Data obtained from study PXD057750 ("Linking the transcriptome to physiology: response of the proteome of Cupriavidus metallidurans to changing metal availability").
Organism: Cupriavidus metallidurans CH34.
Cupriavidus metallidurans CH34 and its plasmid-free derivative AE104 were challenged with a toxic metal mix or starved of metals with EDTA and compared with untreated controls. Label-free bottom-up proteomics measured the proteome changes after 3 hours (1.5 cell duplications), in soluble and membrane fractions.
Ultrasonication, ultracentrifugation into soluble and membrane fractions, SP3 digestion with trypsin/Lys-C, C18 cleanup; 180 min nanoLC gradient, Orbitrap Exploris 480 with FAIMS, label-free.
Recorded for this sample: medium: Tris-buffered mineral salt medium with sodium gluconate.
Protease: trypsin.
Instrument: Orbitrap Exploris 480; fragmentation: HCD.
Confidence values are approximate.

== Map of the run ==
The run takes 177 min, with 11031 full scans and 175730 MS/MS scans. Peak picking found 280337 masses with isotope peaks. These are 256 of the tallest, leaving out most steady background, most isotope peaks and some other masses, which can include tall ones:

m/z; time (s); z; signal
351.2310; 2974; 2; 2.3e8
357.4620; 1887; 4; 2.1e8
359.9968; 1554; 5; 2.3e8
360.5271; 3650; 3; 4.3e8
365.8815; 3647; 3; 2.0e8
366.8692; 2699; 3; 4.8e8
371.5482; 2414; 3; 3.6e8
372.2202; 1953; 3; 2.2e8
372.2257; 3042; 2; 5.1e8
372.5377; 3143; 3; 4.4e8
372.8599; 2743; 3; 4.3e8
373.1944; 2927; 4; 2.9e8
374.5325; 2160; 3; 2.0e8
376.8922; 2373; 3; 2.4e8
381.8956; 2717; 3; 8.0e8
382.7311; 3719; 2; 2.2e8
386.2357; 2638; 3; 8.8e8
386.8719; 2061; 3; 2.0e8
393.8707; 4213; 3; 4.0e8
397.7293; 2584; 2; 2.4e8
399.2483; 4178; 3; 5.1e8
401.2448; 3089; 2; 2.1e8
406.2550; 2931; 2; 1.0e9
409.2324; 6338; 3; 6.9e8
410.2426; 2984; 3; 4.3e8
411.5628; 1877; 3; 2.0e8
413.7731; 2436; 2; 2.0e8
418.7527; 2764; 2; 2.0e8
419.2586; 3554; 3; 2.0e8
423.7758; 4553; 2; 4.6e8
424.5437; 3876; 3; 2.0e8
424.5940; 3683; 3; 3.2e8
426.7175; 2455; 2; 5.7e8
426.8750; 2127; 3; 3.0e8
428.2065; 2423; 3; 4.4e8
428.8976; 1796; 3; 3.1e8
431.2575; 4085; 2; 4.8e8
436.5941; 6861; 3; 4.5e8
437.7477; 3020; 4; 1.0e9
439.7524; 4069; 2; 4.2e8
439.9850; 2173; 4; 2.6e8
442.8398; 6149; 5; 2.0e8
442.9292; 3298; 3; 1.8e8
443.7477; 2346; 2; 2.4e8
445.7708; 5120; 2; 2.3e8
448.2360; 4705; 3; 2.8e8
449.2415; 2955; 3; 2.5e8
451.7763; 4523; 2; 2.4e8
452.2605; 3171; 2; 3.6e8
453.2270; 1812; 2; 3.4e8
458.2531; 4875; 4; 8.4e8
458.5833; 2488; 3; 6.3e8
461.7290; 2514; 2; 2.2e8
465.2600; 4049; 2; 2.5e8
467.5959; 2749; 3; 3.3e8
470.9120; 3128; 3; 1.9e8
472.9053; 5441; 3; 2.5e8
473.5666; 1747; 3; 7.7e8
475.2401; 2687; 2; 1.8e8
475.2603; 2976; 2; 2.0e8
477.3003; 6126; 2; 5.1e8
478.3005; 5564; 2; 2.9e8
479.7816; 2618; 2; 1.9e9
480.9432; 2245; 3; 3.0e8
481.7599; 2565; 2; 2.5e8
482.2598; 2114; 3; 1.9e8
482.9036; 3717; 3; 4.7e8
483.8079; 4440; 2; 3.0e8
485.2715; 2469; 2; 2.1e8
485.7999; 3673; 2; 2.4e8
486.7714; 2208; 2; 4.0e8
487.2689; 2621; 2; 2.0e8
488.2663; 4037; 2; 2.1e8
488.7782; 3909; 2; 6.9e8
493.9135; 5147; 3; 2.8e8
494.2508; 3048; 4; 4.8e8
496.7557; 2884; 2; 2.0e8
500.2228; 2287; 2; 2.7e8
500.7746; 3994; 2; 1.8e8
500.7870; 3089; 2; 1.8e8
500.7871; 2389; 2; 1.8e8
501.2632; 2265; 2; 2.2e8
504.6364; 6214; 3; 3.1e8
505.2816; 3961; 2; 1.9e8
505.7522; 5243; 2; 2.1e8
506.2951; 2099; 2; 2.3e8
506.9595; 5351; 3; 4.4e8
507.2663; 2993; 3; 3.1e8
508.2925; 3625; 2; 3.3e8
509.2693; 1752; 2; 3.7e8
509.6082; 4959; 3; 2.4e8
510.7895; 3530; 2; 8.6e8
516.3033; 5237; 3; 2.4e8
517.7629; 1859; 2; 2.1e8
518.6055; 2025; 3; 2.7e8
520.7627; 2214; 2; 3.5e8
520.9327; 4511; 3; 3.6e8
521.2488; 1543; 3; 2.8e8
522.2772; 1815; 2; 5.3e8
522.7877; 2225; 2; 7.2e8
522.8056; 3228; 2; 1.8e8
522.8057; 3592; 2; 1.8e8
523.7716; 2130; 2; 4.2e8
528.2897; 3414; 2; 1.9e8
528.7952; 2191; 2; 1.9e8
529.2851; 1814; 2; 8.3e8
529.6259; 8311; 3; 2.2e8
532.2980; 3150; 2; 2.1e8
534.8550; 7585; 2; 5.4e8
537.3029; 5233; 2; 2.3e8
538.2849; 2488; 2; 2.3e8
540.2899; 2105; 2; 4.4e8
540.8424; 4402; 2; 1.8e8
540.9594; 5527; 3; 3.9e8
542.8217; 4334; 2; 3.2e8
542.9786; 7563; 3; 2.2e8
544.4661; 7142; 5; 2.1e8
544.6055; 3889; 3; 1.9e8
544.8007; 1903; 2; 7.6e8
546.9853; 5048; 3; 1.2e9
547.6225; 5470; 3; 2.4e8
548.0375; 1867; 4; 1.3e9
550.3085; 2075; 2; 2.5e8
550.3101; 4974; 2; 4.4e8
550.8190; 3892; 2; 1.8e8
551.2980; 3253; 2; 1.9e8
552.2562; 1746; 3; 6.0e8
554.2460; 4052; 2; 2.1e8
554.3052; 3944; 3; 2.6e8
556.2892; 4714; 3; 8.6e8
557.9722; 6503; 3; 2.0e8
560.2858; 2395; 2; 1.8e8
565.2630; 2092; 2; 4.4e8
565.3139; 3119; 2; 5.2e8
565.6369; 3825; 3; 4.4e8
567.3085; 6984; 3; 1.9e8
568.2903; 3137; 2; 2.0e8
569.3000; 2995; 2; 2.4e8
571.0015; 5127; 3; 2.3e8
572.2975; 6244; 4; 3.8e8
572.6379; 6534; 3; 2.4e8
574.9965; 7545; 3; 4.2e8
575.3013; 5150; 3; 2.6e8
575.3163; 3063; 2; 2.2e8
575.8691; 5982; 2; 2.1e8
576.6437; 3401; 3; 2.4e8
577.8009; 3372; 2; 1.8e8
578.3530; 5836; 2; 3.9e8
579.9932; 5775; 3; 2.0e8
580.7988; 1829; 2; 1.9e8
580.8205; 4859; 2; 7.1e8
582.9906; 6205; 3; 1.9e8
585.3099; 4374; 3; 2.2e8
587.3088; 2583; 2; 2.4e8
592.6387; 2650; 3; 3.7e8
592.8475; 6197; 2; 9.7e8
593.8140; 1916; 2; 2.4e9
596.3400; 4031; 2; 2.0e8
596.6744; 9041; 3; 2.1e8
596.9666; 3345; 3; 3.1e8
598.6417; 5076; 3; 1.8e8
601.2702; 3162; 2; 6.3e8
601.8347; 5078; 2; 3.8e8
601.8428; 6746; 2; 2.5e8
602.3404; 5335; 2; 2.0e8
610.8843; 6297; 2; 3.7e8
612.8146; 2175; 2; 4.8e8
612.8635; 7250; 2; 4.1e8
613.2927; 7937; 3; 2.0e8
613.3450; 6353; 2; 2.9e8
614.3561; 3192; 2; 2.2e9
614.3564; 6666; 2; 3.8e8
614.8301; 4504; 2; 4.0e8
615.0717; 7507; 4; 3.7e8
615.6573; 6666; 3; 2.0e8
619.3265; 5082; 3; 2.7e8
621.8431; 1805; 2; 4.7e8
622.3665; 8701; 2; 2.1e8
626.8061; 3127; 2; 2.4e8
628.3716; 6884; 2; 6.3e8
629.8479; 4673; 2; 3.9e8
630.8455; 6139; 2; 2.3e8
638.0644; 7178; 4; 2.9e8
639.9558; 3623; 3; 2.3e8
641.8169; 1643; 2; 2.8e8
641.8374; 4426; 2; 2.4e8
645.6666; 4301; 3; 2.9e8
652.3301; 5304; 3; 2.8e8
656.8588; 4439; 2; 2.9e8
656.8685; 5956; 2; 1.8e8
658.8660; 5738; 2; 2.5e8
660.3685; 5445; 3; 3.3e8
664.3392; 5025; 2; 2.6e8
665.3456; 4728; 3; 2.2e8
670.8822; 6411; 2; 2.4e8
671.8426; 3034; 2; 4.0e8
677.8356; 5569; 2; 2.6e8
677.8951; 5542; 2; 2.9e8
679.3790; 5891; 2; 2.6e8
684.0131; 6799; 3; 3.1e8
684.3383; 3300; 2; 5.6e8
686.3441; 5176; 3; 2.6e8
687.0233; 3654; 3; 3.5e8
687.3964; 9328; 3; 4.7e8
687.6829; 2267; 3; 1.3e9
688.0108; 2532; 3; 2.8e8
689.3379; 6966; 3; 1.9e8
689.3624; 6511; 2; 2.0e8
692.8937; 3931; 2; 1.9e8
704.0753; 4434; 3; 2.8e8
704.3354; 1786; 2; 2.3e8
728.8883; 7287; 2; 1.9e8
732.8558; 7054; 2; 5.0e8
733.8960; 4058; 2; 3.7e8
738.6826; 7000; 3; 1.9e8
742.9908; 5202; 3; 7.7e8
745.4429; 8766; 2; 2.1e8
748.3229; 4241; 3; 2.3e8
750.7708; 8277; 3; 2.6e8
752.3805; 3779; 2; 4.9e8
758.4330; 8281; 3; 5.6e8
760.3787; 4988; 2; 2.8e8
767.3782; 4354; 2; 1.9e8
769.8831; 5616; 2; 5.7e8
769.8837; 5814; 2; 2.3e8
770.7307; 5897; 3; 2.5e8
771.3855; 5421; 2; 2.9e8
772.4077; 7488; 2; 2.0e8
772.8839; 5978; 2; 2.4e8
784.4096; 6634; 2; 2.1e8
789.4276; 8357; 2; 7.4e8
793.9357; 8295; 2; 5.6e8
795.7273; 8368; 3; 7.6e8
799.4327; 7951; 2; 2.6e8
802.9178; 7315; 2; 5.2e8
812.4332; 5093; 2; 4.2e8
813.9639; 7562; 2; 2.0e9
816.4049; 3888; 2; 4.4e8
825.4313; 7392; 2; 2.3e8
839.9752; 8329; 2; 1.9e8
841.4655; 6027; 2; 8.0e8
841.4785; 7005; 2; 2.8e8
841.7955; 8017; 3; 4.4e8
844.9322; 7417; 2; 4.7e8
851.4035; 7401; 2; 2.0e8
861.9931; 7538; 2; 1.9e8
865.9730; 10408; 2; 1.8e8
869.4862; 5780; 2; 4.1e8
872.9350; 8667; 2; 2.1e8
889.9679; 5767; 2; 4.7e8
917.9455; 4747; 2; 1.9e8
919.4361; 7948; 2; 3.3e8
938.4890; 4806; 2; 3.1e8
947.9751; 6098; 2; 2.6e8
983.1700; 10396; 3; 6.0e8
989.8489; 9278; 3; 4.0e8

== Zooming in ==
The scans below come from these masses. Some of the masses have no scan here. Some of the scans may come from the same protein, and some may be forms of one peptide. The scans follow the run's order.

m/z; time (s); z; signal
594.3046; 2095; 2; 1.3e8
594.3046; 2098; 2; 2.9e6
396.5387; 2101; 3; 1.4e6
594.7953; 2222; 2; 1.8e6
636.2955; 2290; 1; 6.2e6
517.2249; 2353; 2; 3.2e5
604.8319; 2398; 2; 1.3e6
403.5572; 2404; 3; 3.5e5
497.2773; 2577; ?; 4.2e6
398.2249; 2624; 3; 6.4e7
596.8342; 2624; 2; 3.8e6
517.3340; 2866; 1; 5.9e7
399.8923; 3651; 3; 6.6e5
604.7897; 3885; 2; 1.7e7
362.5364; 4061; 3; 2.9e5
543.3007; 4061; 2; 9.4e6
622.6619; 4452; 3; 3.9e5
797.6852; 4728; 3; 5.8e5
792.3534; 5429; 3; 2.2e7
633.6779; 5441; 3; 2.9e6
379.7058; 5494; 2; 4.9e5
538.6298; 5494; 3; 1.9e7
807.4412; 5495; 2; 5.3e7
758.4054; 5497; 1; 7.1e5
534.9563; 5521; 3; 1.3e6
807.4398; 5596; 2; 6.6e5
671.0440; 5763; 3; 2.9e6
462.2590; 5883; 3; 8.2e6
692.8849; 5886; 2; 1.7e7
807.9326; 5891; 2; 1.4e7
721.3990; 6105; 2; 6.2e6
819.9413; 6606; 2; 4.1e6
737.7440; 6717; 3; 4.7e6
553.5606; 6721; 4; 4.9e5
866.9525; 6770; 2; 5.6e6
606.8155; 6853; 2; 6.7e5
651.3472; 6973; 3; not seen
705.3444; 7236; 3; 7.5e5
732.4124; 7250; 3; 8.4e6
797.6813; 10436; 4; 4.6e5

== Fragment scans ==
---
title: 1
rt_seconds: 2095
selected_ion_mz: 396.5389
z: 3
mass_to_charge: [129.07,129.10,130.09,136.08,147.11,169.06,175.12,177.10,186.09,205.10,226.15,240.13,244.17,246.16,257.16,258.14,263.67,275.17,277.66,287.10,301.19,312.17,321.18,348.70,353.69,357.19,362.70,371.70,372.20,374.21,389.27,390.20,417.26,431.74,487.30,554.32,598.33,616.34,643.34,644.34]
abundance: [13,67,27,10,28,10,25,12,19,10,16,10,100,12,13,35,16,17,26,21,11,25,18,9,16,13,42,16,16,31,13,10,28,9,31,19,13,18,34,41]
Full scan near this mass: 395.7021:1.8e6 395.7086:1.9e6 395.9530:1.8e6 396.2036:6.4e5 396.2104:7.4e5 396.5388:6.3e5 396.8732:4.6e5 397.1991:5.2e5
Hits:
  GQASDIEIQAR	0.99
Source protein: ATP-dependent Clp protease proteolytic subunit (clpP, Q1LM62)
Peaks accounted for:
mz,ion
175.12,y1
246.16,y2
374.21,y3
487.30,y4
616.34,y5
186.09,b2
357.19,y3-17
598.33,y5-18
169.06,b2-17

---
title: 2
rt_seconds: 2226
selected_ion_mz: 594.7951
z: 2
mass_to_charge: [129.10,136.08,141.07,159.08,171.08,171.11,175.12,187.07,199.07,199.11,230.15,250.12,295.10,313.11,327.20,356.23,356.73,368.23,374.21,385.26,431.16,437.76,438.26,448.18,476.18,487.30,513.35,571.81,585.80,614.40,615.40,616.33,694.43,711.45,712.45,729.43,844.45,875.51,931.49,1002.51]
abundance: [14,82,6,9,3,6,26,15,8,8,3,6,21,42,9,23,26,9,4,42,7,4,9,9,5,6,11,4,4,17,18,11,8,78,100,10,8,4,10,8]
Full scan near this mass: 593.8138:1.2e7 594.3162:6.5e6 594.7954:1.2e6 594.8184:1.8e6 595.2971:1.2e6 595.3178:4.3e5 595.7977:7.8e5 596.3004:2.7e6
Against scan 1, the neutral mass is about 0.98 Da heavier. The peaks in common include scan 1's y1, y3 and y4. Shifted by that mass: scan 1's b2 to 187.07.
Hits:
  GQ[+0.9840]ASDIEIQAR	0.99
Source protein: ATP-dependent Clp protease proteolytic subunit (clpP, Q1LM62)
Peaks accounted for:
mz,ion
175.12,y1
374.21,y3
487.30,y4
729.43,y6
844.45,y7
931.49,y8
1002.51,y9
187.07,b2
159.08,a2
585.80,parent-18^2

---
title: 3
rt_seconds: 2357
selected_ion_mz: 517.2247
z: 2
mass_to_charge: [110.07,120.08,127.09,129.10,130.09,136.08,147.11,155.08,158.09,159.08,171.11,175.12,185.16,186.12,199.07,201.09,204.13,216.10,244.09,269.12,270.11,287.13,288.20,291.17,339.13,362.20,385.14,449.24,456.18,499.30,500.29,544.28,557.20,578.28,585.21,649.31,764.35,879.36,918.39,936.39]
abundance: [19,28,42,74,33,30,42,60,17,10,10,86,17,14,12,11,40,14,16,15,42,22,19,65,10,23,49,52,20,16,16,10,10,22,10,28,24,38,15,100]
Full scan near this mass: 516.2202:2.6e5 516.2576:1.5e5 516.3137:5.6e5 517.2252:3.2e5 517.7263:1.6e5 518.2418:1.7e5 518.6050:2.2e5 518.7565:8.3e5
Hits: unidentified

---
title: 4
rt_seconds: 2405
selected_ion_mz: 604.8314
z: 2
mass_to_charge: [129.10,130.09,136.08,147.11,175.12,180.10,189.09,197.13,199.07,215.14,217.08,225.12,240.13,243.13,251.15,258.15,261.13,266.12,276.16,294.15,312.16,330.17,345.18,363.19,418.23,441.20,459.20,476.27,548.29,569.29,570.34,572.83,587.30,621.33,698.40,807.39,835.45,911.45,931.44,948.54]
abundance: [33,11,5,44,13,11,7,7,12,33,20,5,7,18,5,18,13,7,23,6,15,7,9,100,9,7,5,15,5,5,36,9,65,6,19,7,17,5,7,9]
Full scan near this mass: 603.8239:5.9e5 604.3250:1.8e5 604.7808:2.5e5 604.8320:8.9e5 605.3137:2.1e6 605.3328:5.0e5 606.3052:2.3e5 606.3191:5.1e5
Hits:
  IM[+15.9949]IHQPLGGAR	0.99
Source protein: ATP-dependent Clp protease proteolytic subunit (clpP, Q1LM62)
Peaks accounted for:
mz,ion
175.12,y1
570.34,y6
698.40,y7
835.45,y8
418.23,y8^2
948.54,y9
548.29,y10^2
261.13,b2
197.13,b2-64
572.83,parent-64^2

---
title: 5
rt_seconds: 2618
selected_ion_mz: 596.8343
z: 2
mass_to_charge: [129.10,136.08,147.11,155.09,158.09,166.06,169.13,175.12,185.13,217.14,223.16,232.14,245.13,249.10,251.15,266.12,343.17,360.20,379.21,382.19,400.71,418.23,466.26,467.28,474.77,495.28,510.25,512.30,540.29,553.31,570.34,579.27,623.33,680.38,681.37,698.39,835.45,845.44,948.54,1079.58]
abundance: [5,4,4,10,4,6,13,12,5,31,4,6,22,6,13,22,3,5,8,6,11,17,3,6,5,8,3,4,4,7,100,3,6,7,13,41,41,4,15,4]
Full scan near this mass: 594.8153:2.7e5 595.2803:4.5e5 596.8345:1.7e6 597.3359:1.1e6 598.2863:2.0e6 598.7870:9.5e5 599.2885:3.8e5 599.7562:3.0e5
Relative to scan 4, the neutral mass is about 15.99 Da lighter. Recurring here: scan 4's y1, y6, y7, y8, y8^2 and y9. Shifted by that mass, divided by the ion's charge: scan 4's b2 to 245.13, y10^2 to 540.29.
Hits:
  IMIHQPLGGAR	0.99
Source protein: ATP-dependent Clp protease proteolytic subunit (clpP, Q1LM62)
Peaks accounted for:
mz,ion
175.12,y1
360.20,y4
570.34,y6
698.39,y7
835.45,y8
418.23,y8^2
948.54,y9
474.77,y9^2
1079.58,y10
540.29,y10^2
245.13,b2
495.28,b4
623.33,b5
158.09,y1-17
343.17,y4-17
553.31,y6-17
681.37,y7-17
466.26,y9-17^2
217.14,a2
467.28,a4
223.16,internal IH-28
251.15,internal IH
266.12,internal HQ
379.21,internal IHQ
382.19,internal MIH
510.25,internal MIHQ

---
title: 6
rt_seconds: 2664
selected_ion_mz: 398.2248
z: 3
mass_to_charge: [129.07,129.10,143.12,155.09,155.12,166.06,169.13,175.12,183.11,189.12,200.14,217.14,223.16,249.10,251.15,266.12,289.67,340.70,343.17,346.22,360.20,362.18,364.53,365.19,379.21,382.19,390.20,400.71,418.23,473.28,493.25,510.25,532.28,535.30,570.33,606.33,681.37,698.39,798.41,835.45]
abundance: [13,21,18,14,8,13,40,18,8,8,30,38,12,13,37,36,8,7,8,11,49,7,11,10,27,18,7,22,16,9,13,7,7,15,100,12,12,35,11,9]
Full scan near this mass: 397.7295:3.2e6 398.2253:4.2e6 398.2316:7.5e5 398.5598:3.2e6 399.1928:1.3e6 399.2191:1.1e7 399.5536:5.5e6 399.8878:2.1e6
Same neutral mass as scan 5, at another charge. Recurring here: that scan's y1, y4, y6, y7, y8 and y8^2.
Hits:
  IMIHQPLGGAR	0.99
Source protein: ATP-dependent Clp protease proteolytic subunit (clpP, Q1LM62)
Peaks accounted for:
mz,ion
175.12,y1
360.20,y4
473.28,y5
570.33,y6
698.39,y7
835.45,y8
418.23,y8^2
343.17,y4-17
217.14,a2
379.21,internal IHQ
382.19,internal MIH
510.25,internal MIHQ

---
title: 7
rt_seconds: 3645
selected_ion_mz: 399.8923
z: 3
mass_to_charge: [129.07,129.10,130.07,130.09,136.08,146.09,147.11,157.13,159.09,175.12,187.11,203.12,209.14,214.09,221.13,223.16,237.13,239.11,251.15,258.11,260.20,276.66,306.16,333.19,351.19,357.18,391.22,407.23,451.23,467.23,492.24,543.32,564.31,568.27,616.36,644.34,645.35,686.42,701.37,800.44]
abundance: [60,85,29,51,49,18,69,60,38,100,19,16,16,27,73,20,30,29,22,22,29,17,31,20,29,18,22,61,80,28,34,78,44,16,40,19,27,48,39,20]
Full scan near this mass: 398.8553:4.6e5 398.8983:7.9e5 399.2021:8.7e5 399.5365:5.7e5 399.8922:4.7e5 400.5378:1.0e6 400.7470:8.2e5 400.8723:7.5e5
Hits:
  AGAELLHVPYK	0.45
  another sequence or form	0.55
Source protein: Extra-cytoplasmic solute receptor protein (bug, Q1LGR4), if the peptide is right
Peaks accounted for:
mz,ion
147.11,y1
407.23,y3
129.07,b2
129.10,y1-18
130.09,y1-17
136.08,imm Y

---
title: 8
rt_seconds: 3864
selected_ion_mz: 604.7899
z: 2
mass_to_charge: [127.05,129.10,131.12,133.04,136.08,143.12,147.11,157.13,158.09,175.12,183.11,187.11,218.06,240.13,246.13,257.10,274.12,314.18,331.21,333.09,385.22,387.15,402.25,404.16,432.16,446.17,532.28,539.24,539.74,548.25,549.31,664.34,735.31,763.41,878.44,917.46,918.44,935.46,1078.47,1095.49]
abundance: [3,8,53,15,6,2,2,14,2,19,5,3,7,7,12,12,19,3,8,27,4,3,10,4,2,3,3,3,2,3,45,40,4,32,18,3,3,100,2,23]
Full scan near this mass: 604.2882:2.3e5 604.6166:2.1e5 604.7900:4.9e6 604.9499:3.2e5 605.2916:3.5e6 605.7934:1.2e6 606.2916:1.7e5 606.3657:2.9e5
Hits:
  LC[+57.0215]GDVDFAGVR	0.99
Source protein: Bifunctional protein FolD (folD, Q1LP48)
Peaks accounted for:
mz,ion
175.12,y1
331.21,y3
402.25,y4
549.31,y5
664.34,y6
763.41,y7
878.44,y8
935.46,y9
1095.49,y10
548.25,y10^2
274.12,b2
446.17,b4
158.09,y1-17
314.18,y3-17
385.22,y4-17
532.28,y5-17
918.44,y9-17
1078.47,y10-17
539.24,y10-18^2
539.74,y10-17^2
246.13,a2
218.06,internal C[+57.0215]G
333.09,internal C[+57.0215]GD
387.15,internal GDVD
432.16,internal C[+57.0215]GDV
133.04,imm C(cam)

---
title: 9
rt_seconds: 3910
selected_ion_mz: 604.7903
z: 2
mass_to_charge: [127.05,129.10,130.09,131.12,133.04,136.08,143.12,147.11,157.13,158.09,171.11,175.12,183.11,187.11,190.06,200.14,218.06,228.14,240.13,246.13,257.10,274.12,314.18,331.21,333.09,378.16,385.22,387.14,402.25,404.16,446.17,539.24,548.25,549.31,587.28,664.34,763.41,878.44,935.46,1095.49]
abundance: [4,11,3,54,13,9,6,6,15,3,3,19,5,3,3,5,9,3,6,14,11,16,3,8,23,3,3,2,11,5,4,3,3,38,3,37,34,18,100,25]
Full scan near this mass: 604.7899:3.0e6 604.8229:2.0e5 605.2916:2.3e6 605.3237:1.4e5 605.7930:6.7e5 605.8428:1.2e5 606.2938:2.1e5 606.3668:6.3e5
Same precursor as scan 8. The peaks in common include that scan's y4, y5, y6, y7, y8, y9, y10 and y10^2.
Hits:
  LC[+57.0215]GDVDFAGVR	0.99
Source protein: Bifunctional protein FolD (folD, Q1LP48)
Peaks accounted for:
mz,ion
175.12,y1
331.21,y3
402.25,y4
549.31,y5
664.34,y6
763.41,y7
878.44,y8
935.46,y9
1095.49,y10
548.25,y10^2
274.12,b2
446.17,b4
158.09,y1-17
314.18,y3-17
385.22,y4-17
539.24,y10-18^2
246.13,a2
190.06,internal C[+57.0215]G-28
218.06,internal C[+57.0215]G
228.14,internal AGV
333.09,internal C[+57.0215]GD
133.04,imm C(cam)

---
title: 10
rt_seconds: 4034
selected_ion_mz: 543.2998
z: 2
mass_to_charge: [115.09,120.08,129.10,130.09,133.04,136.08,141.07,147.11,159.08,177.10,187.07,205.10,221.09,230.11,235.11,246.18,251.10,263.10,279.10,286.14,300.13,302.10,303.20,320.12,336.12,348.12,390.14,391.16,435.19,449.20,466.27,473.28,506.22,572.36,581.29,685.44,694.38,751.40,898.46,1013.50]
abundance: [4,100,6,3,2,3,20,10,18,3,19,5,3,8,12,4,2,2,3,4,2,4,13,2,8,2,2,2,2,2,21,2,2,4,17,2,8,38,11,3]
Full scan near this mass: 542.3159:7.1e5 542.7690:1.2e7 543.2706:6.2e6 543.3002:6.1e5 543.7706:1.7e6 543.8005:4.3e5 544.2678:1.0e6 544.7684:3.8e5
Hits:
  DADVIVAAVGR	0.90
Source protein: Bifunctional protein FolD (folD, Q1LP48)
Peaks accounted for:
mz,ion
473.28,y5
572.36,y6
685.44,y7
187.07,b2
302.10,b3
159.08,a2
Probably mixed in: ADFGIDYGVK/2 at m/z 542.77, with y1 147.11, y2 246.18, y3 303.20, b4 391.16, y4 466.27, y5 581.29, y6 694.38, y7 751.40, y8 898.46, y9 1013.50

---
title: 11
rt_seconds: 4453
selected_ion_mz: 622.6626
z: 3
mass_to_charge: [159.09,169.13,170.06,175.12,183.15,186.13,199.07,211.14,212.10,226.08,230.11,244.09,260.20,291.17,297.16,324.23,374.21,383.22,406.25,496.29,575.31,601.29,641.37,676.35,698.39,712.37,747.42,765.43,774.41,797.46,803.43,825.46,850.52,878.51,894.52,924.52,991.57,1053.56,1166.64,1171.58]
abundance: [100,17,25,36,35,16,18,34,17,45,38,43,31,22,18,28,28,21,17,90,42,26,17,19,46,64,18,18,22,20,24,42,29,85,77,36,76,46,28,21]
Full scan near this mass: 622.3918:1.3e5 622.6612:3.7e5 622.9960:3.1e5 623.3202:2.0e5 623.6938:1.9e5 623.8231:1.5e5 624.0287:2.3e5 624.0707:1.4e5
Hits:
  ENVGATQLEVIHGTIER	0.99
Source protein: Cupin type-2 domain-containing protein (Rmet_4456, Q1LEV5)
Peaks accounted for:
mz,ion
175.12,y1
575.31,y5
712.37,y6
825.46,y7
924.52,y8
1053.56,y9
244.09,b2
803.43,y15-17^2
226.08,b2-18
212.10,internal GAT-18
230.11,internal GAT

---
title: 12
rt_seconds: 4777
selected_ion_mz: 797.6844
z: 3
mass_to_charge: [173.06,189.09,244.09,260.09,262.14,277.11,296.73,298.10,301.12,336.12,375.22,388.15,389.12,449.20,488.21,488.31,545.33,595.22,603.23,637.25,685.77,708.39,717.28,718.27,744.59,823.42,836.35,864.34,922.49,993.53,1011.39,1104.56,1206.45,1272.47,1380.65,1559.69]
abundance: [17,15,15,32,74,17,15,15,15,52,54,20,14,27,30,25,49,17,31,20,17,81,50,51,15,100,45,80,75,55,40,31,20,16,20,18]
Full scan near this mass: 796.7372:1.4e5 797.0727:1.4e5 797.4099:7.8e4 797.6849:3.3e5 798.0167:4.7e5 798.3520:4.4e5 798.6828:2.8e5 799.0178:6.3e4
Hits:
  DTDRDNFM[+15.9949]SGDQAVDYGLIDK	0.99
Source protein: ATP-dependent Clp protease proteolytic subunit (clpP, Q1LM62)
Peaks accounted for:
mz,ion
262.14,y2
375.22,y3
488.31,y4
545.33,y5
708.39,y6
823.42,y7
922.49,y8
993.53,y9
1380.65,y13
488.21,b4
603.23,b5
717.28,b6
864.34,b7
1011.39,b8
1104.56,y10-17
189.09,a2
836.35,a7
173.06,internal GD
244.09,internal DQ
260.09,internal SGD
301.12,internal GDQ
336.12,internal DYG
388.15,internal SGDQ
449.20,internal AVDY

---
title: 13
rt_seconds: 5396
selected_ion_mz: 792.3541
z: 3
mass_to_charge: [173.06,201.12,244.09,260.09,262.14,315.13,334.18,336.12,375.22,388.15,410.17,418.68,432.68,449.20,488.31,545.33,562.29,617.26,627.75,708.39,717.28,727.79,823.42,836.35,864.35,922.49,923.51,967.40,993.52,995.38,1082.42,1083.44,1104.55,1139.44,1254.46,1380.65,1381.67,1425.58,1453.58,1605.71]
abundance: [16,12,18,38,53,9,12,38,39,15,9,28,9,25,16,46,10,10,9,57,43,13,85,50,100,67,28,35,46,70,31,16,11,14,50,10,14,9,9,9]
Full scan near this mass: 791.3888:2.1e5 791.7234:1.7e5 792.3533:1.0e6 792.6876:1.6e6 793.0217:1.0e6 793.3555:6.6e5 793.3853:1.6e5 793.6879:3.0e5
Relative to scan 12, this peptide measures about 15.99 Da lighter. Recurring here: that scan's y3, y4, y5, y6, y7, y8, y9 and y13. Shifted by that mass: that scan's b8 to 995.38.
Hits:
  DTDRDNFMSGDQAVDYGLIDK	0.99
Source protein: ATP-dependent Clp protease proteolytic subunit (clpP, Q1LM62)
Peaks accounted for:
mz,ion
262.14,y2
375.22,y3
488.31,y4
545.33,y5
708.39,y6
823.42,y7
922.49,y8
993.52,y9
1380.65,y13
717.28,b6
864.35,b7
432.68,b7^2
995.38,b8
1082.42,b9
1139.44,b10
1254.46,b11
627.75,b11^2
1453.58,b13
1104.55,y10-17
836.35,a7
967.40,a8
173.06,internal GD
244.09,internal DQ
260.09,internal SGD
315.13,internal DQA
334.18,internal YGL
336.12,internal DYG
388.15,internal SGDQ
449.20,internal AVDY

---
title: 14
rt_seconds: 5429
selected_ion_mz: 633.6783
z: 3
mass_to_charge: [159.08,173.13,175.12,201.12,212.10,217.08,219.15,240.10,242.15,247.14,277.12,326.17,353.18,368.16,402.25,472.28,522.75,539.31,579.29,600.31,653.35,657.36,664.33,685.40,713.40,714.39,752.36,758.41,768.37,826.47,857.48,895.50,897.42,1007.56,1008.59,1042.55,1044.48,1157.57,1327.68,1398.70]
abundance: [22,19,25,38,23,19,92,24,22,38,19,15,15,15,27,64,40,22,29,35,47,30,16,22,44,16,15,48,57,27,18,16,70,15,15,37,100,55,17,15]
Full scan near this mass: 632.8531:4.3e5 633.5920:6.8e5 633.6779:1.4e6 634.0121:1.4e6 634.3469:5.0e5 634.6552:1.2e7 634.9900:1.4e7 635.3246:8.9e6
Hits:
  ERLNSILSEVTGQPVEK	0.90
Source protein: ATP-dependent Clp protease proteolytic subunit (clpP, Q1LM62)
Peaks accounted for:
mz,ion
472.28,y4
657.36,y6
758.41,y7
857.48,y8
600.31,b5
713.40,b6
826.47,b7
1042.55,b9
895.50,b8-18
685.40,a6
326.17,internal PVE

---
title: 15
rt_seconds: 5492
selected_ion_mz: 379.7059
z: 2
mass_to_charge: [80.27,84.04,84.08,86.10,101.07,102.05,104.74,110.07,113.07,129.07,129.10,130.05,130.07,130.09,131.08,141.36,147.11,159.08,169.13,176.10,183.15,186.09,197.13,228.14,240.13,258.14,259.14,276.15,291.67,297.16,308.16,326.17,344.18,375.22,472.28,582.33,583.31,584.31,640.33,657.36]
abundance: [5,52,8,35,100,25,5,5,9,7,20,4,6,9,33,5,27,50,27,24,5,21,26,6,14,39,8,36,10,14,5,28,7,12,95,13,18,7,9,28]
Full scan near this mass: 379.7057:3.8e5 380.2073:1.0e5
Hits:
  TGQPVEK	0.99
Source protein: ATP-dependent Clp protease proteolytic subunit (clpP, Q1LM62)
Peaks accounted for:
mz,ion
147.11,y1
276.15,y2
375.22,y3
472.28,y4
657.36,y6
159.08,b2
129.10,y1-18
130.09,y1-17
258.14,y2-18
582.33,y5-18
583.31,y5-17
291.67,y5-18^2
640.33,y6-17
131.08,a2
169.13,internal PV-28
186.09,internal GQ
197.13,internal PV
308.16,internal PVE-18
326.17,internal PVE
84.04,imm E-18
84.08,imm K-17
101.07,imm Q
102.05,imm E

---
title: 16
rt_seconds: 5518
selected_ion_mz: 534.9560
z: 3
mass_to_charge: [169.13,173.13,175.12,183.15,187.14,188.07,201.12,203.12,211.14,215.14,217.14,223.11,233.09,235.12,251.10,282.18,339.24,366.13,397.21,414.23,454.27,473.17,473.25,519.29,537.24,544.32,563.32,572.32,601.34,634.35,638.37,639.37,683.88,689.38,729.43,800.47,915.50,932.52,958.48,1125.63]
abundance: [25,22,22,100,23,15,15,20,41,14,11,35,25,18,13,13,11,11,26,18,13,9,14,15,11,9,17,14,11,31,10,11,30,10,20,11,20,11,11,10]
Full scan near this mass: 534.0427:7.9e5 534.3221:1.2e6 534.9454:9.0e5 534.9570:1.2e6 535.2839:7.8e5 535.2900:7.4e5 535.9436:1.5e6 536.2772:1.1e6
Hits:
  FKDAVNGGRWPVTR	0.45
  another sequence or form	0.55
Source protein: Hypothetical DNA-binding protein HU-beta NS1 (dbhB, A0AAI8UZW9), if the peptide is right
Peaks accounted for:
mz,ion
175.12,y1
473.25,b9^2
223.11,b4-17^2

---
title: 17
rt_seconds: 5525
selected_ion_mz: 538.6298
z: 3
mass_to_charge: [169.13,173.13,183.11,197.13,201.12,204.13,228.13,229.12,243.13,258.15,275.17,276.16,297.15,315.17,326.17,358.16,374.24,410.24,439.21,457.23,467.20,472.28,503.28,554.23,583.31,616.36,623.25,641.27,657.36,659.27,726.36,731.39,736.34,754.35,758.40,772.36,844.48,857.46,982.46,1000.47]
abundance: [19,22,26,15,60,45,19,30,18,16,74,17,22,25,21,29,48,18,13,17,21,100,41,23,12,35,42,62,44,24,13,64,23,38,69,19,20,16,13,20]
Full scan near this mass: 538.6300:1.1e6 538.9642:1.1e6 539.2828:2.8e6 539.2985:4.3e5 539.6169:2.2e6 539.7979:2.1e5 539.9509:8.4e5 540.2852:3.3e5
Against scan 14, the neutral mass is about 285.15 Da lighter. Recurring here: scan 14's y4, y6, y7 and y8. Shifted by that mass: scan 14's b5 to 315.17 (b3 here).
Hits:
  LNSILSEVTGQPVEK	0.99
Source protein: ATP-dependent Clp protease proteolytic subunit (clpP, Q1LM62)
Peaks accounted for:
mz,ion
276.16,y2
472.28,y4
657.36,y6
758.40,y7
857.46,y8
228.13,b2
315.17,b3
258.15,y2-18
583.31,y5-17
297.15,b3-18
410.24,b4-18
326.17,internal PVE
Probably mixed in: EAFHSSILDLEVAGK/3 at m/z 539.28, with y2 204.13, y3 275.17, y4 374.24, y5 503.28, y6 616.36, y7 731.39, b7 772.36, y8 844.48, b9 1000.47

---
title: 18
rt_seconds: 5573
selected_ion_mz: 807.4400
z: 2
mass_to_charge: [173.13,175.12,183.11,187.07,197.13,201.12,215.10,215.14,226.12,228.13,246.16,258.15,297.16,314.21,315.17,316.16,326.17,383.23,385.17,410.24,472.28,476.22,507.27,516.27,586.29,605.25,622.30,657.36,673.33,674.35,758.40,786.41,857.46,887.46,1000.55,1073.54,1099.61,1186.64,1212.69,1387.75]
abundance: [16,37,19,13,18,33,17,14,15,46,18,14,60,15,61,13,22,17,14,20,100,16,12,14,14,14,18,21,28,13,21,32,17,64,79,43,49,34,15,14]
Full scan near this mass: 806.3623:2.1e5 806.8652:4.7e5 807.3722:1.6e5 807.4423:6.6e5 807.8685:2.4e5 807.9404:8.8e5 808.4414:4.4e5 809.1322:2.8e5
The same neutral mass as scan 17, at another charge. Shared peaks include that scan's b2, b3, y4, y6 and y7.
Hits:
  LNSILSEVTGQPVEK	0.99
Source protein: ATP-dependent Clp protease proteolytic subunit (clpP, Q1LM62)
Peaks accounted for:
mz,ion
472.28,y4
657.36,y6
758.40,y7
1073.54,y10
1186.64,y11
228.13,b2
315.17,b3
258.15,y2-18
297.16,b3-18
410.24,b4-18
314.21,internal SIL
326.17,internal PVE

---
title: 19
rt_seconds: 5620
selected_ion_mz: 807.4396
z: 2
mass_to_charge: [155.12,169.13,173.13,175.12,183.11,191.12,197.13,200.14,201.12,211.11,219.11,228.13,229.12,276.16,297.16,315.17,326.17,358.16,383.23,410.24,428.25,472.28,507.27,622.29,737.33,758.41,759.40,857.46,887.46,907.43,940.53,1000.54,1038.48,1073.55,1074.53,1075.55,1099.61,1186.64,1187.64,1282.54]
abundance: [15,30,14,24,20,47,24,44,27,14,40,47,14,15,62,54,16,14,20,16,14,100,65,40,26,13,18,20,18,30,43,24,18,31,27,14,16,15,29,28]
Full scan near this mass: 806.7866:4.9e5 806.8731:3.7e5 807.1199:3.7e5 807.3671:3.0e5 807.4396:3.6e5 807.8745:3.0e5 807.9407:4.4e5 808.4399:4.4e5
Same precursor as scan 18. The peaks in common include that scan's b2, b3, y4, y7, y10 and y11.
Hits:
  LNSILSEVTGQPVEK	0.99
Source protein: ATP-dependent Clp protease proteolytic subunit (clpP, Q1LM62)
Peaks accounted for:
mz,ion
276.16,y2
472.28,y4
758.41,y7
857.46,y8
1073.55,y10
1186.64,y11
228.13,b2
315.17,b3
428.25,b4
211.11,b2-17
297.16,b3-18
410.24,b4-18
200.14,a2
326.17,internal PVE

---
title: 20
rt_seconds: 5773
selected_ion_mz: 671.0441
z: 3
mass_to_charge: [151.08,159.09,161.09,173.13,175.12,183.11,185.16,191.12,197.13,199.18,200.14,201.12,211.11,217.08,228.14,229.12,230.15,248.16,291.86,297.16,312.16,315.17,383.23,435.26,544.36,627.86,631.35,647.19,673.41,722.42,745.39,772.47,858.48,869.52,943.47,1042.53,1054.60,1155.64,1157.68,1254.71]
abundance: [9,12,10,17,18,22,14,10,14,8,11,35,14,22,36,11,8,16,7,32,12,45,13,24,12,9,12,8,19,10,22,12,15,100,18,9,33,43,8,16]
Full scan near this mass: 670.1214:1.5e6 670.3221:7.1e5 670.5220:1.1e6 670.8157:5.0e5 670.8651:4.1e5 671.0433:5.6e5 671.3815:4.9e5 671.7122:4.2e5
Against scan 17, the neutral mass is about 397.24 Da heavier. The peaks in common include scan 17's b2 and b3. Shifted by that mass: that scan's y2 to 673.41 (y5 here), y4 to 869.52 (y7 here), y6 to 1054.60 (y9 here), y7 to 1155.64 (y10 here), y8 to 1254.71 (y11 here).
Hits:
  LNSILSEVTGQPVEK[+57.0215]IAR	0.70
  another sequence or form	0.30
Source protein: ATP-dependent Clp protease proteolytic subunit (clpP, Q1LM62), if the peptide is right
Peaks accounted for:
mz,ion
175.12,y1
544.36,y4
673.41,y5
772.47,y6
869.52,y7
435.26,y7^2
1054.60,y9
1155.64,y10
1254.71,y11
627.86,y11^2
228.14,b2
315.17,b3
211.11,b2-17
297.16,b3-18
200.14,a2
173.13,internal SI-28
183.11,internal SI-18
197.13,internal PV
201.12,internal SI
217.08,internal SE
229.12,internal EV

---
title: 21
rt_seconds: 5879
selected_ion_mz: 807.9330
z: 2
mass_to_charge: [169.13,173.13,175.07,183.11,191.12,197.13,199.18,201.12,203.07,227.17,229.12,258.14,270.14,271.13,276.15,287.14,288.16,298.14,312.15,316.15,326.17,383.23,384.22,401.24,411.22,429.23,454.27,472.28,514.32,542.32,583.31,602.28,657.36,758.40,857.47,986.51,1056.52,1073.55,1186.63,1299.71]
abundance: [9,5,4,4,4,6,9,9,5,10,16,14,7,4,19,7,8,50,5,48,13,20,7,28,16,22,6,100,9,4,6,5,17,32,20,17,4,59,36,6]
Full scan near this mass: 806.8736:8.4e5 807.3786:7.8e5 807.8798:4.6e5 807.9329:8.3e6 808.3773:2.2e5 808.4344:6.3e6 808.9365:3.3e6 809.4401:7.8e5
Compared with scan 17, this peptide measures about 0.98 Da heavier. Shared peaks include that scan's y2, y4 and y6. Moved by the same mass: scan 17's b2 to 229.12, b3 to 316.15.
Hits:
  LN[+0.9840]SILSEVTGQPVEK	0.98
Source protein: ATP-dependent Clp protease proteolytic subunit (clpP, Q1LM62)
Peaks accounted for:
mz,ion
276.15,y2
472.28,y4
657.36,y6
986.51,y9
1073.55,y10
1186.63,y11
1299.71,y12
229.12,b2
316.15,b3
429.23,b4
542.32,b5
258.14,y2-18
454.27,y4-18
583.31,y5-17
1056.52,y10-17
298.14,b3-18
411.22,b4-18
201.12,a2
288.16,a3
401.24,a4
514.32,a5
169.13,internal PV-28
175.07,internal N[+0.9840]S-28
197.13,internal PV
199.18,internal IL-28
203.07,internal N[+0.9840]S
227.17,internal IL
287.14,internal TGQ
326.17,internal PVE

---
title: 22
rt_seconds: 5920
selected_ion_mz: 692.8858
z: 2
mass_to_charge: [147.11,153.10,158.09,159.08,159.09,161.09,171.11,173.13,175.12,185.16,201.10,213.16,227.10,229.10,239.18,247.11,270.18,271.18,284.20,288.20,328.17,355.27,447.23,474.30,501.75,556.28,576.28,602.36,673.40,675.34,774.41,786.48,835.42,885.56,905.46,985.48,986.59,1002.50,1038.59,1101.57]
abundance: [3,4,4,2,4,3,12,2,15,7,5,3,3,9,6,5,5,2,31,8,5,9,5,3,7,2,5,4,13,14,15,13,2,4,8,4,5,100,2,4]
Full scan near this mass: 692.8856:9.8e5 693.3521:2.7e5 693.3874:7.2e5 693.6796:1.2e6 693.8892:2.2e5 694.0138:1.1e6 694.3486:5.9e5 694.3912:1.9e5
Hits:
  LGLVPMVVEQSGR	0.99
Source protein: ATP-dependent Clp protease proteolytic subunit (clpP, Q1LM62)
Peaks accounted for:
mz,ion
175.12,y1
447.23,y4
576.28,y5
675.34,y6
774.41,y7
905.46,y8
1002.50,y9
501.75,y9^2
1101.57,y10
171.11,b2
284.20,b3
158.09,y1-17
985.48,y9-17
153.10,b2-18
185.16,internal LV-28
201.10,internal PM-28
213.16,internal LV
229.10,internal PM
270.18,internal GLV
328.17,internal VPM
556.28,internal PMVVE

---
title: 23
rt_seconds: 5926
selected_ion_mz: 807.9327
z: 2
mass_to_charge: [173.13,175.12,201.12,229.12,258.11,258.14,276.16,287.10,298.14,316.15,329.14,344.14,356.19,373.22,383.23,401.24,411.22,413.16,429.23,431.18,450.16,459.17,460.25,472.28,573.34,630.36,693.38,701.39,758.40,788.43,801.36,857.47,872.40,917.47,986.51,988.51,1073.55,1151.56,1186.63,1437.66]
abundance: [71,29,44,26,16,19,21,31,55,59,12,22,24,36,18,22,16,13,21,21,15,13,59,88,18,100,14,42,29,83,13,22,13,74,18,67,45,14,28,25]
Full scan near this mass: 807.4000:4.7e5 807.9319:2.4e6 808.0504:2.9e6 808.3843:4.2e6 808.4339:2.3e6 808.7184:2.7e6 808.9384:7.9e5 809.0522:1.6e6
Same precursor as scan 21. Shared peaks include that scan's b2, b3, b4, y2, y4, y9, y10 and y11.
Hits:
  LN[+0.9840]SILSEVTGQPVEK	0.98
Source protein: ATP-dependent Clp protease proteolytic subunit (clpP, Q1LM62)
Peaks accounted for:
mz,ion
276.16,y2
472.28,y4
986.51,y9
1073.55,y10
1186.63,y11
229.12,b2
316.15,b3
429.23,b4
758.40,b7
258.14,y2-18
298.14,b3-18
411.22,b4-18
201.12,a2
401.24,a4

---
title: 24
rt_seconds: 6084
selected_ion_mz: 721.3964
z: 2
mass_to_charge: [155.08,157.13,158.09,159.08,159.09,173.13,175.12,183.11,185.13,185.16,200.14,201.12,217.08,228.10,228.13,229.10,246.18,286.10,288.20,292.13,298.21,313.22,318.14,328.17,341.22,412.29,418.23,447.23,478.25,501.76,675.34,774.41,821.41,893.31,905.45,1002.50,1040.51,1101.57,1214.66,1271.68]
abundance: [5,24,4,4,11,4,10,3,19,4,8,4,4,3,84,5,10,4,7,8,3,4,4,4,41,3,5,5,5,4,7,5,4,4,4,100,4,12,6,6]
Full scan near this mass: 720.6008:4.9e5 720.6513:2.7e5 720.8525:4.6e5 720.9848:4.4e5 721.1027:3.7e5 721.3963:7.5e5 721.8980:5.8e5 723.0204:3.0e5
Compared with scan 22, the neutral mass is about 57.02 Da heavier. Shared peaks include scan 22's y1, y4, y6, y7, y8, y9, y9^2 and y10. Moved by the same mass: that scan's b2 to 228.13 (b3 here), b3 to 341.22 (b4 here).
Hits:
  GLGLVPMVVEQSGR	0.99
Source protein: ATP-dependent Clp protease proteolytic subunit (clpP, Q1LM62)
Peaks accounted for:
mz,ion
175.12,y1
447.23,y4
675.34,y6
774.41,y7
905.45,y8
1002.50,y9
501.76,y9^2
1101.57,y10
1214.66,y11
1271.68,y12
228.13,b3
341.22,b4
158.09,y1-17
200.14,a3
313.22,a4
229.10,internal PM
328.17,internal VPM

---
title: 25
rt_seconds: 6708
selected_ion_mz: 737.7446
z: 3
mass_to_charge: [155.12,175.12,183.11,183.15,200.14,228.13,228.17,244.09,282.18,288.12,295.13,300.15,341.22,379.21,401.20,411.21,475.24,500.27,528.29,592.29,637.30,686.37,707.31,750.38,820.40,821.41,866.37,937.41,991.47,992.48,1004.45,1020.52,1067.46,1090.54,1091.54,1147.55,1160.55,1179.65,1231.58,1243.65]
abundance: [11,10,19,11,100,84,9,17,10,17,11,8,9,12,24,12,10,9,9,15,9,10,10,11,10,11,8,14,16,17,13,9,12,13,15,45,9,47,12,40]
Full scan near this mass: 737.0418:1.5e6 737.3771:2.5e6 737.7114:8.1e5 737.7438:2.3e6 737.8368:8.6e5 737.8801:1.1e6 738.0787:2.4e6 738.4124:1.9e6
Hits:
  NIITADIVKPGAVVIDVGM[+15.9949]NR	0.90
Source protein: Bifunctional protein FolD (folD, Q1LP48)
Peaks accounted for:
mz,ion
175.12,y1
592.29,y5
707.31,y6
820.40,y7
1243.65,y12
686.37,y13^2
228.13,b2
341.22,b3
528.29,y5-64
1179.65,y12-64
200.14,a2
288.12,internal TAD
300.15,internal ADI
401.20,internal ITAD

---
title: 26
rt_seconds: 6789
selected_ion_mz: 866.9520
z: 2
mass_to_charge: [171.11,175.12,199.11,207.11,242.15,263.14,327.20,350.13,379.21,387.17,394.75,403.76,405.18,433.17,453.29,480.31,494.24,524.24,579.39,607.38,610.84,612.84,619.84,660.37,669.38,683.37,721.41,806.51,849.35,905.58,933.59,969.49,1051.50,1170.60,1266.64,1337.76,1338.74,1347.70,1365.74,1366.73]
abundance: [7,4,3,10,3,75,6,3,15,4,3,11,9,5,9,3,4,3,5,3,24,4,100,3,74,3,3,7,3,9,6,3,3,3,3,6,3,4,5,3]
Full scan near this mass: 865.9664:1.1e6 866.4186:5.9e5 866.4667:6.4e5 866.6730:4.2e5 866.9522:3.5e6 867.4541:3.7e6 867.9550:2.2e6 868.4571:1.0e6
Hits: not identified

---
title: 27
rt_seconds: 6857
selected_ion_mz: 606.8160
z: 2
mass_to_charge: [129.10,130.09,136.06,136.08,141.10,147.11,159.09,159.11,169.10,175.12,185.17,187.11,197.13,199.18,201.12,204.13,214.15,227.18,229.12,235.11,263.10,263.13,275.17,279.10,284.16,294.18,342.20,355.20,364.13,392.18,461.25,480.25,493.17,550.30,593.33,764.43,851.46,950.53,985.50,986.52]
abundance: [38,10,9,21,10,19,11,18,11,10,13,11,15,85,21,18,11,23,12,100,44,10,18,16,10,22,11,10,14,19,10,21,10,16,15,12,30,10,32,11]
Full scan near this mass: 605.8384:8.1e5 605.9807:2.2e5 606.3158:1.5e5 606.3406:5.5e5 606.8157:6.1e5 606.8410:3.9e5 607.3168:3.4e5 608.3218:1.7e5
Hits:
  DFVSTLFQAGK	0.99
Source protein: Beta-lactamase-like protein (Rmet_0338, Q1LRK2)
Peaks accounted for:
mz,ion
147.11,y1
204.13,y2
275.17,y3
550.30,y5
764.43,y7
851.46,y8
950.53,y9
263.10,b2
129.10,y1-18
130.09,y1-17
187.11,y2-17
235.11,a2

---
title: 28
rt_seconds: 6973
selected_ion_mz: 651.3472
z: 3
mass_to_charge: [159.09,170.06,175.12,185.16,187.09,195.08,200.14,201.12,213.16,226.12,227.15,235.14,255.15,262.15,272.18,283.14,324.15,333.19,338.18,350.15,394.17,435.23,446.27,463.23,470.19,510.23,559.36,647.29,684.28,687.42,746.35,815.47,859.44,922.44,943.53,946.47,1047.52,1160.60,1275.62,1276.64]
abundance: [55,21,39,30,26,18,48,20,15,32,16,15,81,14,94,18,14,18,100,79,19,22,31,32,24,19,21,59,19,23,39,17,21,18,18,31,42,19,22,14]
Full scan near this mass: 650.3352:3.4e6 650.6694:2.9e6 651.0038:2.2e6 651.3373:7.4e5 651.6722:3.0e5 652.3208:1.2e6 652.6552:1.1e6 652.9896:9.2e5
Hits:
  VLGASAYFAEGAQQIIASR	0.99
Source protein: Beta-lactamase-like protein (Rmet_0338, Q1LRK2)
Peaks accounted for:
mz,ion
175.12,y1
262.15,y2
333.19,y3
446.27,y4
559.36,y5
687.42,y6
815.47,y7
943.53,y9
213.16,b2
185.16,a2

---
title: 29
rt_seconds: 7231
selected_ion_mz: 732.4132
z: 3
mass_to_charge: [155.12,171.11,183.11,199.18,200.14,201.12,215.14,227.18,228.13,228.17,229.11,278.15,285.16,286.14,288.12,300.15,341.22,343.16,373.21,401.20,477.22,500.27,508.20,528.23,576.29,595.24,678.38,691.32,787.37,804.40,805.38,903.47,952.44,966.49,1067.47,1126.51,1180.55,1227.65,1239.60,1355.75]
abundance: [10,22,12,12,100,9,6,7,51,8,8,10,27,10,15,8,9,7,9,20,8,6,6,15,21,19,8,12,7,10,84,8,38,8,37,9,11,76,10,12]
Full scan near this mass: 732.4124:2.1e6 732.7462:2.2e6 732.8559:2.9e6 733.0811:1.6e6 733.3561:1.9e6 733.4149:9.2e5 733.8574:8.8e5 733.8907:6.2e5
Compared with scan 25, the neutral mass is about 15.99 Da lighter. Shared peaks include that scan's b2 and b3. Shifted by that mass, divided by the ion's charge: that scan's y5 to 576.29, y6 to 691.32, y7 to 804.40, y12 to 1227.65, y13^2 to 678.38.
Hits:
  NIITADIVKPGAVVIDVGMNR	0.90
Source protein: Bifunctional protein FolD (folD, Q1LP48)
Peaks accounted for:
mz,ion
477.22,y4
576.29,y5
691.32,y6
804.40,y7
903.47,y8
1227.65,y12
1355.75,y13
678.38,y13^2
228.13,b2
341.22,b3
200.14,a2
199.18,internal II-28
215.14,internal IT
227.18,internal II
228.17,internal VK
288.12,internal TAD
300.15,internal ADI
401.20,internal ITAD
Probably mixed in: GLNLDFPLSDDMK/2 at m/z 732.86, with b2 171.11, y2 278.15, b3 285.16, y4 508.20, y5 595.24, y7 805.38, y8 952.44, y9 1067.47, y10 1180.55

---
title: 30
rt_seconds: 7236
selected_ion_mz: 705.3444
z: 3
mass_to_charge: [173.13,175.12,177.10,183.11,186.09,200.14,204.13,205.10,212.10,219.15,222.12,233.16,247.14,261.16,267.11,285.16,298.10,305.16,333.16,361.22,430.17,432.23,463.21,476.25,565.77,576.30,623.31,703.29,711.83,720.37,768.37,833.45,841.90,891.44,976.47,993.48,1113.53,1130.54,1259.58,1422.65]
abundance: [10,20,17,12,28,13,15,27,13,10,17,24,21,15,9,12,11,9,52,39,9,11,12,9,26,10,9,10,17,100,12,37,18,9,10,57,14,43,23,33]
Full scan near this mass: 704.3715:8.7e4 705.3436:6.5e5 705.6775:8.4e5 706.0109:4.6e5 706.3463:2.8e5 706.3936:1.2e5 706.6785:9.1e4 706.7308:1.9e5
Hits:
  FGQVFIYEHC[+57.0215]LPFDVSR	0.99
Source protein: Beta-lactamase-like protein (Rmet_0338, Q1LRK2)
Peaks accounted for:
mz,ion
175.12,y1
361.22,y3
476.25,y4
623.31,y5
720.37,y6
833.45,y7
993.48,y8
1130.54,y9
565.77,y9^2
1259.58,y10
1422.65,y11
711.83,y11^2
768.37,y12^2
841.90,y13^2
891.44,y14^2
205.10,b2
333.16,b3
432.23,b4
177.10,a2
305.16,a3
186.09,internal GQ
219.15,internal VF-28
233.16,internal FI-28
247.14,internal VF
261.16,internal FI
267.11,internal EH
285.16,internal GQV
298.10,internal HC[+57.0215]
430.17,internal YEH

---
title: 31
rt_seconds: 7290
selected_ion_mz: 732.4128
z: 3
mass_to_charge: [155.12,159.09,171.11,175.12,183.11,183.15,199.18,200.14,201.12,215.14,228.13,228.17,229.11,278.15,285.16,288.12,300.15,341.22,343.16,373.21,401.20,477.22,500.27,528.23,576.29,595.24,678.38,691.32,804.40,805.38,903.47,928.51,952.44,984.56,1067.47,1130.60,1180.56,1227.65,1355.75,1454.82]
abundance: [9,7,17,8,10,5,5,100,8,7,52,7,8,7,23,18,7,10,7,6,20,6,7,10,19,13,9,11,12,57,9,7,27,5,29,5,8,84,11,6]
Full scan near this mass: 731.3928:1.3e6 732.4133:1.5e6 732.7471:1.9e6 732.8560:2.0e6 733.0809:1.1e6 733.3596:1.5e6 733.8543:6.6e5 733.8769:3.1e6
Same precursor as scan 29. The peaks in common include scan 29's y4, y5, y6, y7, y8, y12, y13 and y13^2.
Hits:
  NIITADIVKPGAVVIDVGMNR	0.99
Source protein: Bifunctional protein FolD (folD, Q1LP48)
Peaks accounted for:
mz,ion
175.12,y1
477.22,y4
576.29,y5
691.32,y6
804.40,y7
903.47,y8
1130.60,y11
1227.65,y12
1355.75,y13
678.38,y13^2
1454.82,y14
984.56,y19^2
228.13,b2
341.22,b3
200.14,a2
215.14,internal IT
228.17,internal VK
288.12,internal TAD
300.15,internal ADI
401.20,internal ITAD
Probably mixed in: GLNLDFPLSDDMK/2 at m/z 732.86, with b2 171.11, y2 278.15, b3 285.16, y5 595.24, y7 805.38, y8 952.44, y9 1067.47, y10 1180.56

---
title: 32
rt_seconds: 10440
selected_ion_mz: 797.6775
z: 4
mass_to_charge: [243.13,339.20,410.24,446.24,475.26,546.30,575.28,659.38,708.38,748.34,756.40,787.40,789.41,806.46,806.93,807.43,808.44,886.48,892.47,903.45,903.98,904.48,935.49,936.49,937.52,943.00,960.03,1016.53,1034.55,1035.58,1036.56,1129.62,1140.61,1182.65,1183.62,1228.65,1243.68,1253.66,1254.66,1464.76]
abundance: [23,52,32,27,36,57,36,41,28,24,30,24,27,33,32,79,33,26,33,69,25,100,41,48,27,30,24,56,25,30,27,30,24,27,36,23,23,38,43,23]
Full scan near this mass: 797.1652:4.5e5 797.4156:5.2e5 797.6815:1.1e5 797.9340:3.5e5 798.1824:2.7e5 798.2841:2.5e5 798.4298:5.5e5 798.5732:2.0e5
Hits:
  EVAGHITPVPGGVGPMTITMLLINTLEAAER	0.90
Source protein: Bifunctional protein FolD (folD, Q1LP48)
Peaks accounted for:
mz,ion
446.24,y4
575.28,y5
789.41,y7
903.45,y8
1016.53,y9
1129.62,y10
708.38,b7
904.48,b9
1183.62,y23-17^2
787.40,b8-18
886.48,b9-18
1253.66,b14-18
1254.66,b14-18 M+1

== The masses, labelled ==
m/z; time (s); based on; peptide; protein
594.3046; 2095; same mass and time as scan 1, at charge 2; GQASDIEIQAR; clpP
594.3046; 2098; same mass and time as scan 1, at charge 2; GQASDIEIQAR; clpP
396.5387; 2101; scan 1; GQASDIEIQAR; clpP
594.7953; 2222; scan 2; GQ[+0.9840]ASDIEIQAR; clpP
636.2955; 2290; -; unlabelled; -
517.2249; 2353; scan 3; unlabelled; -
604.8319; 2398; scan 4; IM[+15.9949]IHQPLGGAR; clpP
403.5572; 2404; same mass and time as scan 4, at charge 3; IM[+15.9949]IHQPLGGAR; clpP
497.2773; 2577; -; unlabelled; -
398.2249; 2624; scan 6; IMIHQPLGGAR; clpP
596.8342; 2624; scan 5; IMIHQPLGGAR; clpP
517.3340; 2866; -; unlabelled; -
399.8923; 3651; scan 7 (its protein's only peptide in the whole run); AGAELLHVPYK (only a guess); bug, if the peptide is right (rests on one peptide)
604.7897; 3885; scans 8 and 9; LC[+57.0215]GDVDFAGVR; folD
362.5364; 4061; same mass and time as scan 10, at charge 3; DADVIVAAVGR; folD
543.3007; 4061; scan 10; DADVIVAAVGR; folD
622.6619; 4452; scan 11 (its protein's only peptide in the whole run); ENVGATQLEVIHGTIER; Cupin type-2 domain-containing protein (Q1LEV5) (rests on one peptide)
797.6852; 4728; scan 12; DTDRDNFM[+15.9949]SGDQAVDYGLIDK; clpP
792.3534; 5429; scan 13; DTDRDNFMSGDQAVDYGLIDK; clpP
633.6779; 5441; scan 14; ERLNSILSEVTGQPVEK; clpP
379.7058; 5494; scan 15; TGQPVEK; clpP
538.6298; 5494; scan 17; LNSILSEVTGQPVEK; clpP
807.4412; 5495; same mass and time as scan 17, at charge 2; LNSILSEVTGQPVEK; clpP
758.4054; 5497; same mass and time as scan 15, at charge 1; TGQPVEK; clpP
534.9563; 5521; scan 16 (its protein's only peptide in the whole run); FKDAVNGGRWPVTR (only a guess); dbhB, if the peptide is right (rests on one peptide)
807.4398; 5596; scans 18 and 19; LNSILSEVTGQPVEK; clpP
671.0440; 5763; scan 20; LNSILSEVTGQPVEK[+57.0215]IAR (uncertain); clpP, if the peptide is right
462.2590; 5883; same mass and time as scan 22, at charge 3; LGLVPMVVEQSGR; clpP
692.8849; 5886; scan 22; LGLVPMVVEQSGR; clpP
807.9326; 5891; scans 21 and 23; LN[+0.9840]SILSEVTGQPVEK; clpP
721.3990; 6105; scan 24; GLGLVPMVVEQSGR; clpP
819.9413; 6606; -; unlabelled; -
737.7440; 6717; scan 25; NIITADIVKPGAVVIDVGM[+15.9949]NR; folD
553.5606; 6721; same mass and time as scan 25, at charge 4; NIITADIVKPGAVVIDVGM[+15.9949]NR; folD
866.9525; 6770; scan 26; unlabelled; -
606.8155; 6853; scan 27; DFVSTLFQAGK; Beta-lactamase-like protein (Q1LRK2)
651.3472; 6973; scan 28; VLGASAYFAEGAQQIIASR; Beta-lactamase-like protein (Q1LRK2)
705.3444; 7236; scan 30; FGQVFIYEHC[+57.0215]LPFDVSR; Beta-lactamase-like protein (Q1LRK2)
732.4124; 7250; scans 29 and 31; NIITADIVKPGAVVIDVGMNR; folD
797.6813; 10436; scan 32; EVAGHITPVPGGVGPMTITMLLINTLEAAER; folD

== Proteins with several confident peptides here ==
- Scans 1, 2, 4, 5, 6, 12, 13, 14, 15, 17, 18, 19, 21, 22, 23 and 24: 8 peptides of ATP-dependent Clp protease proteolytic subunit (clpP, Q1LM62). These scans cover residues 22-35, 142-163, 170-186 and 190-210 of its 216 residues. Scan 20 may belong here too.
- Scans 8, 9, 10, 25, 29, 31 and 32: 4 peptides of Bifunctional protein FolD (folD, Q1LP48). These scans cover residues 201-211, 213-233 and 239-280 of its 285 residues.
- Scans 27, 28 and 30: 3 peptides of Beta-lactamase-like protein (Rmet_0338, Q1LRK2). These scans cover residues 85-103, 241-251 and 275-291 of its 319 residues.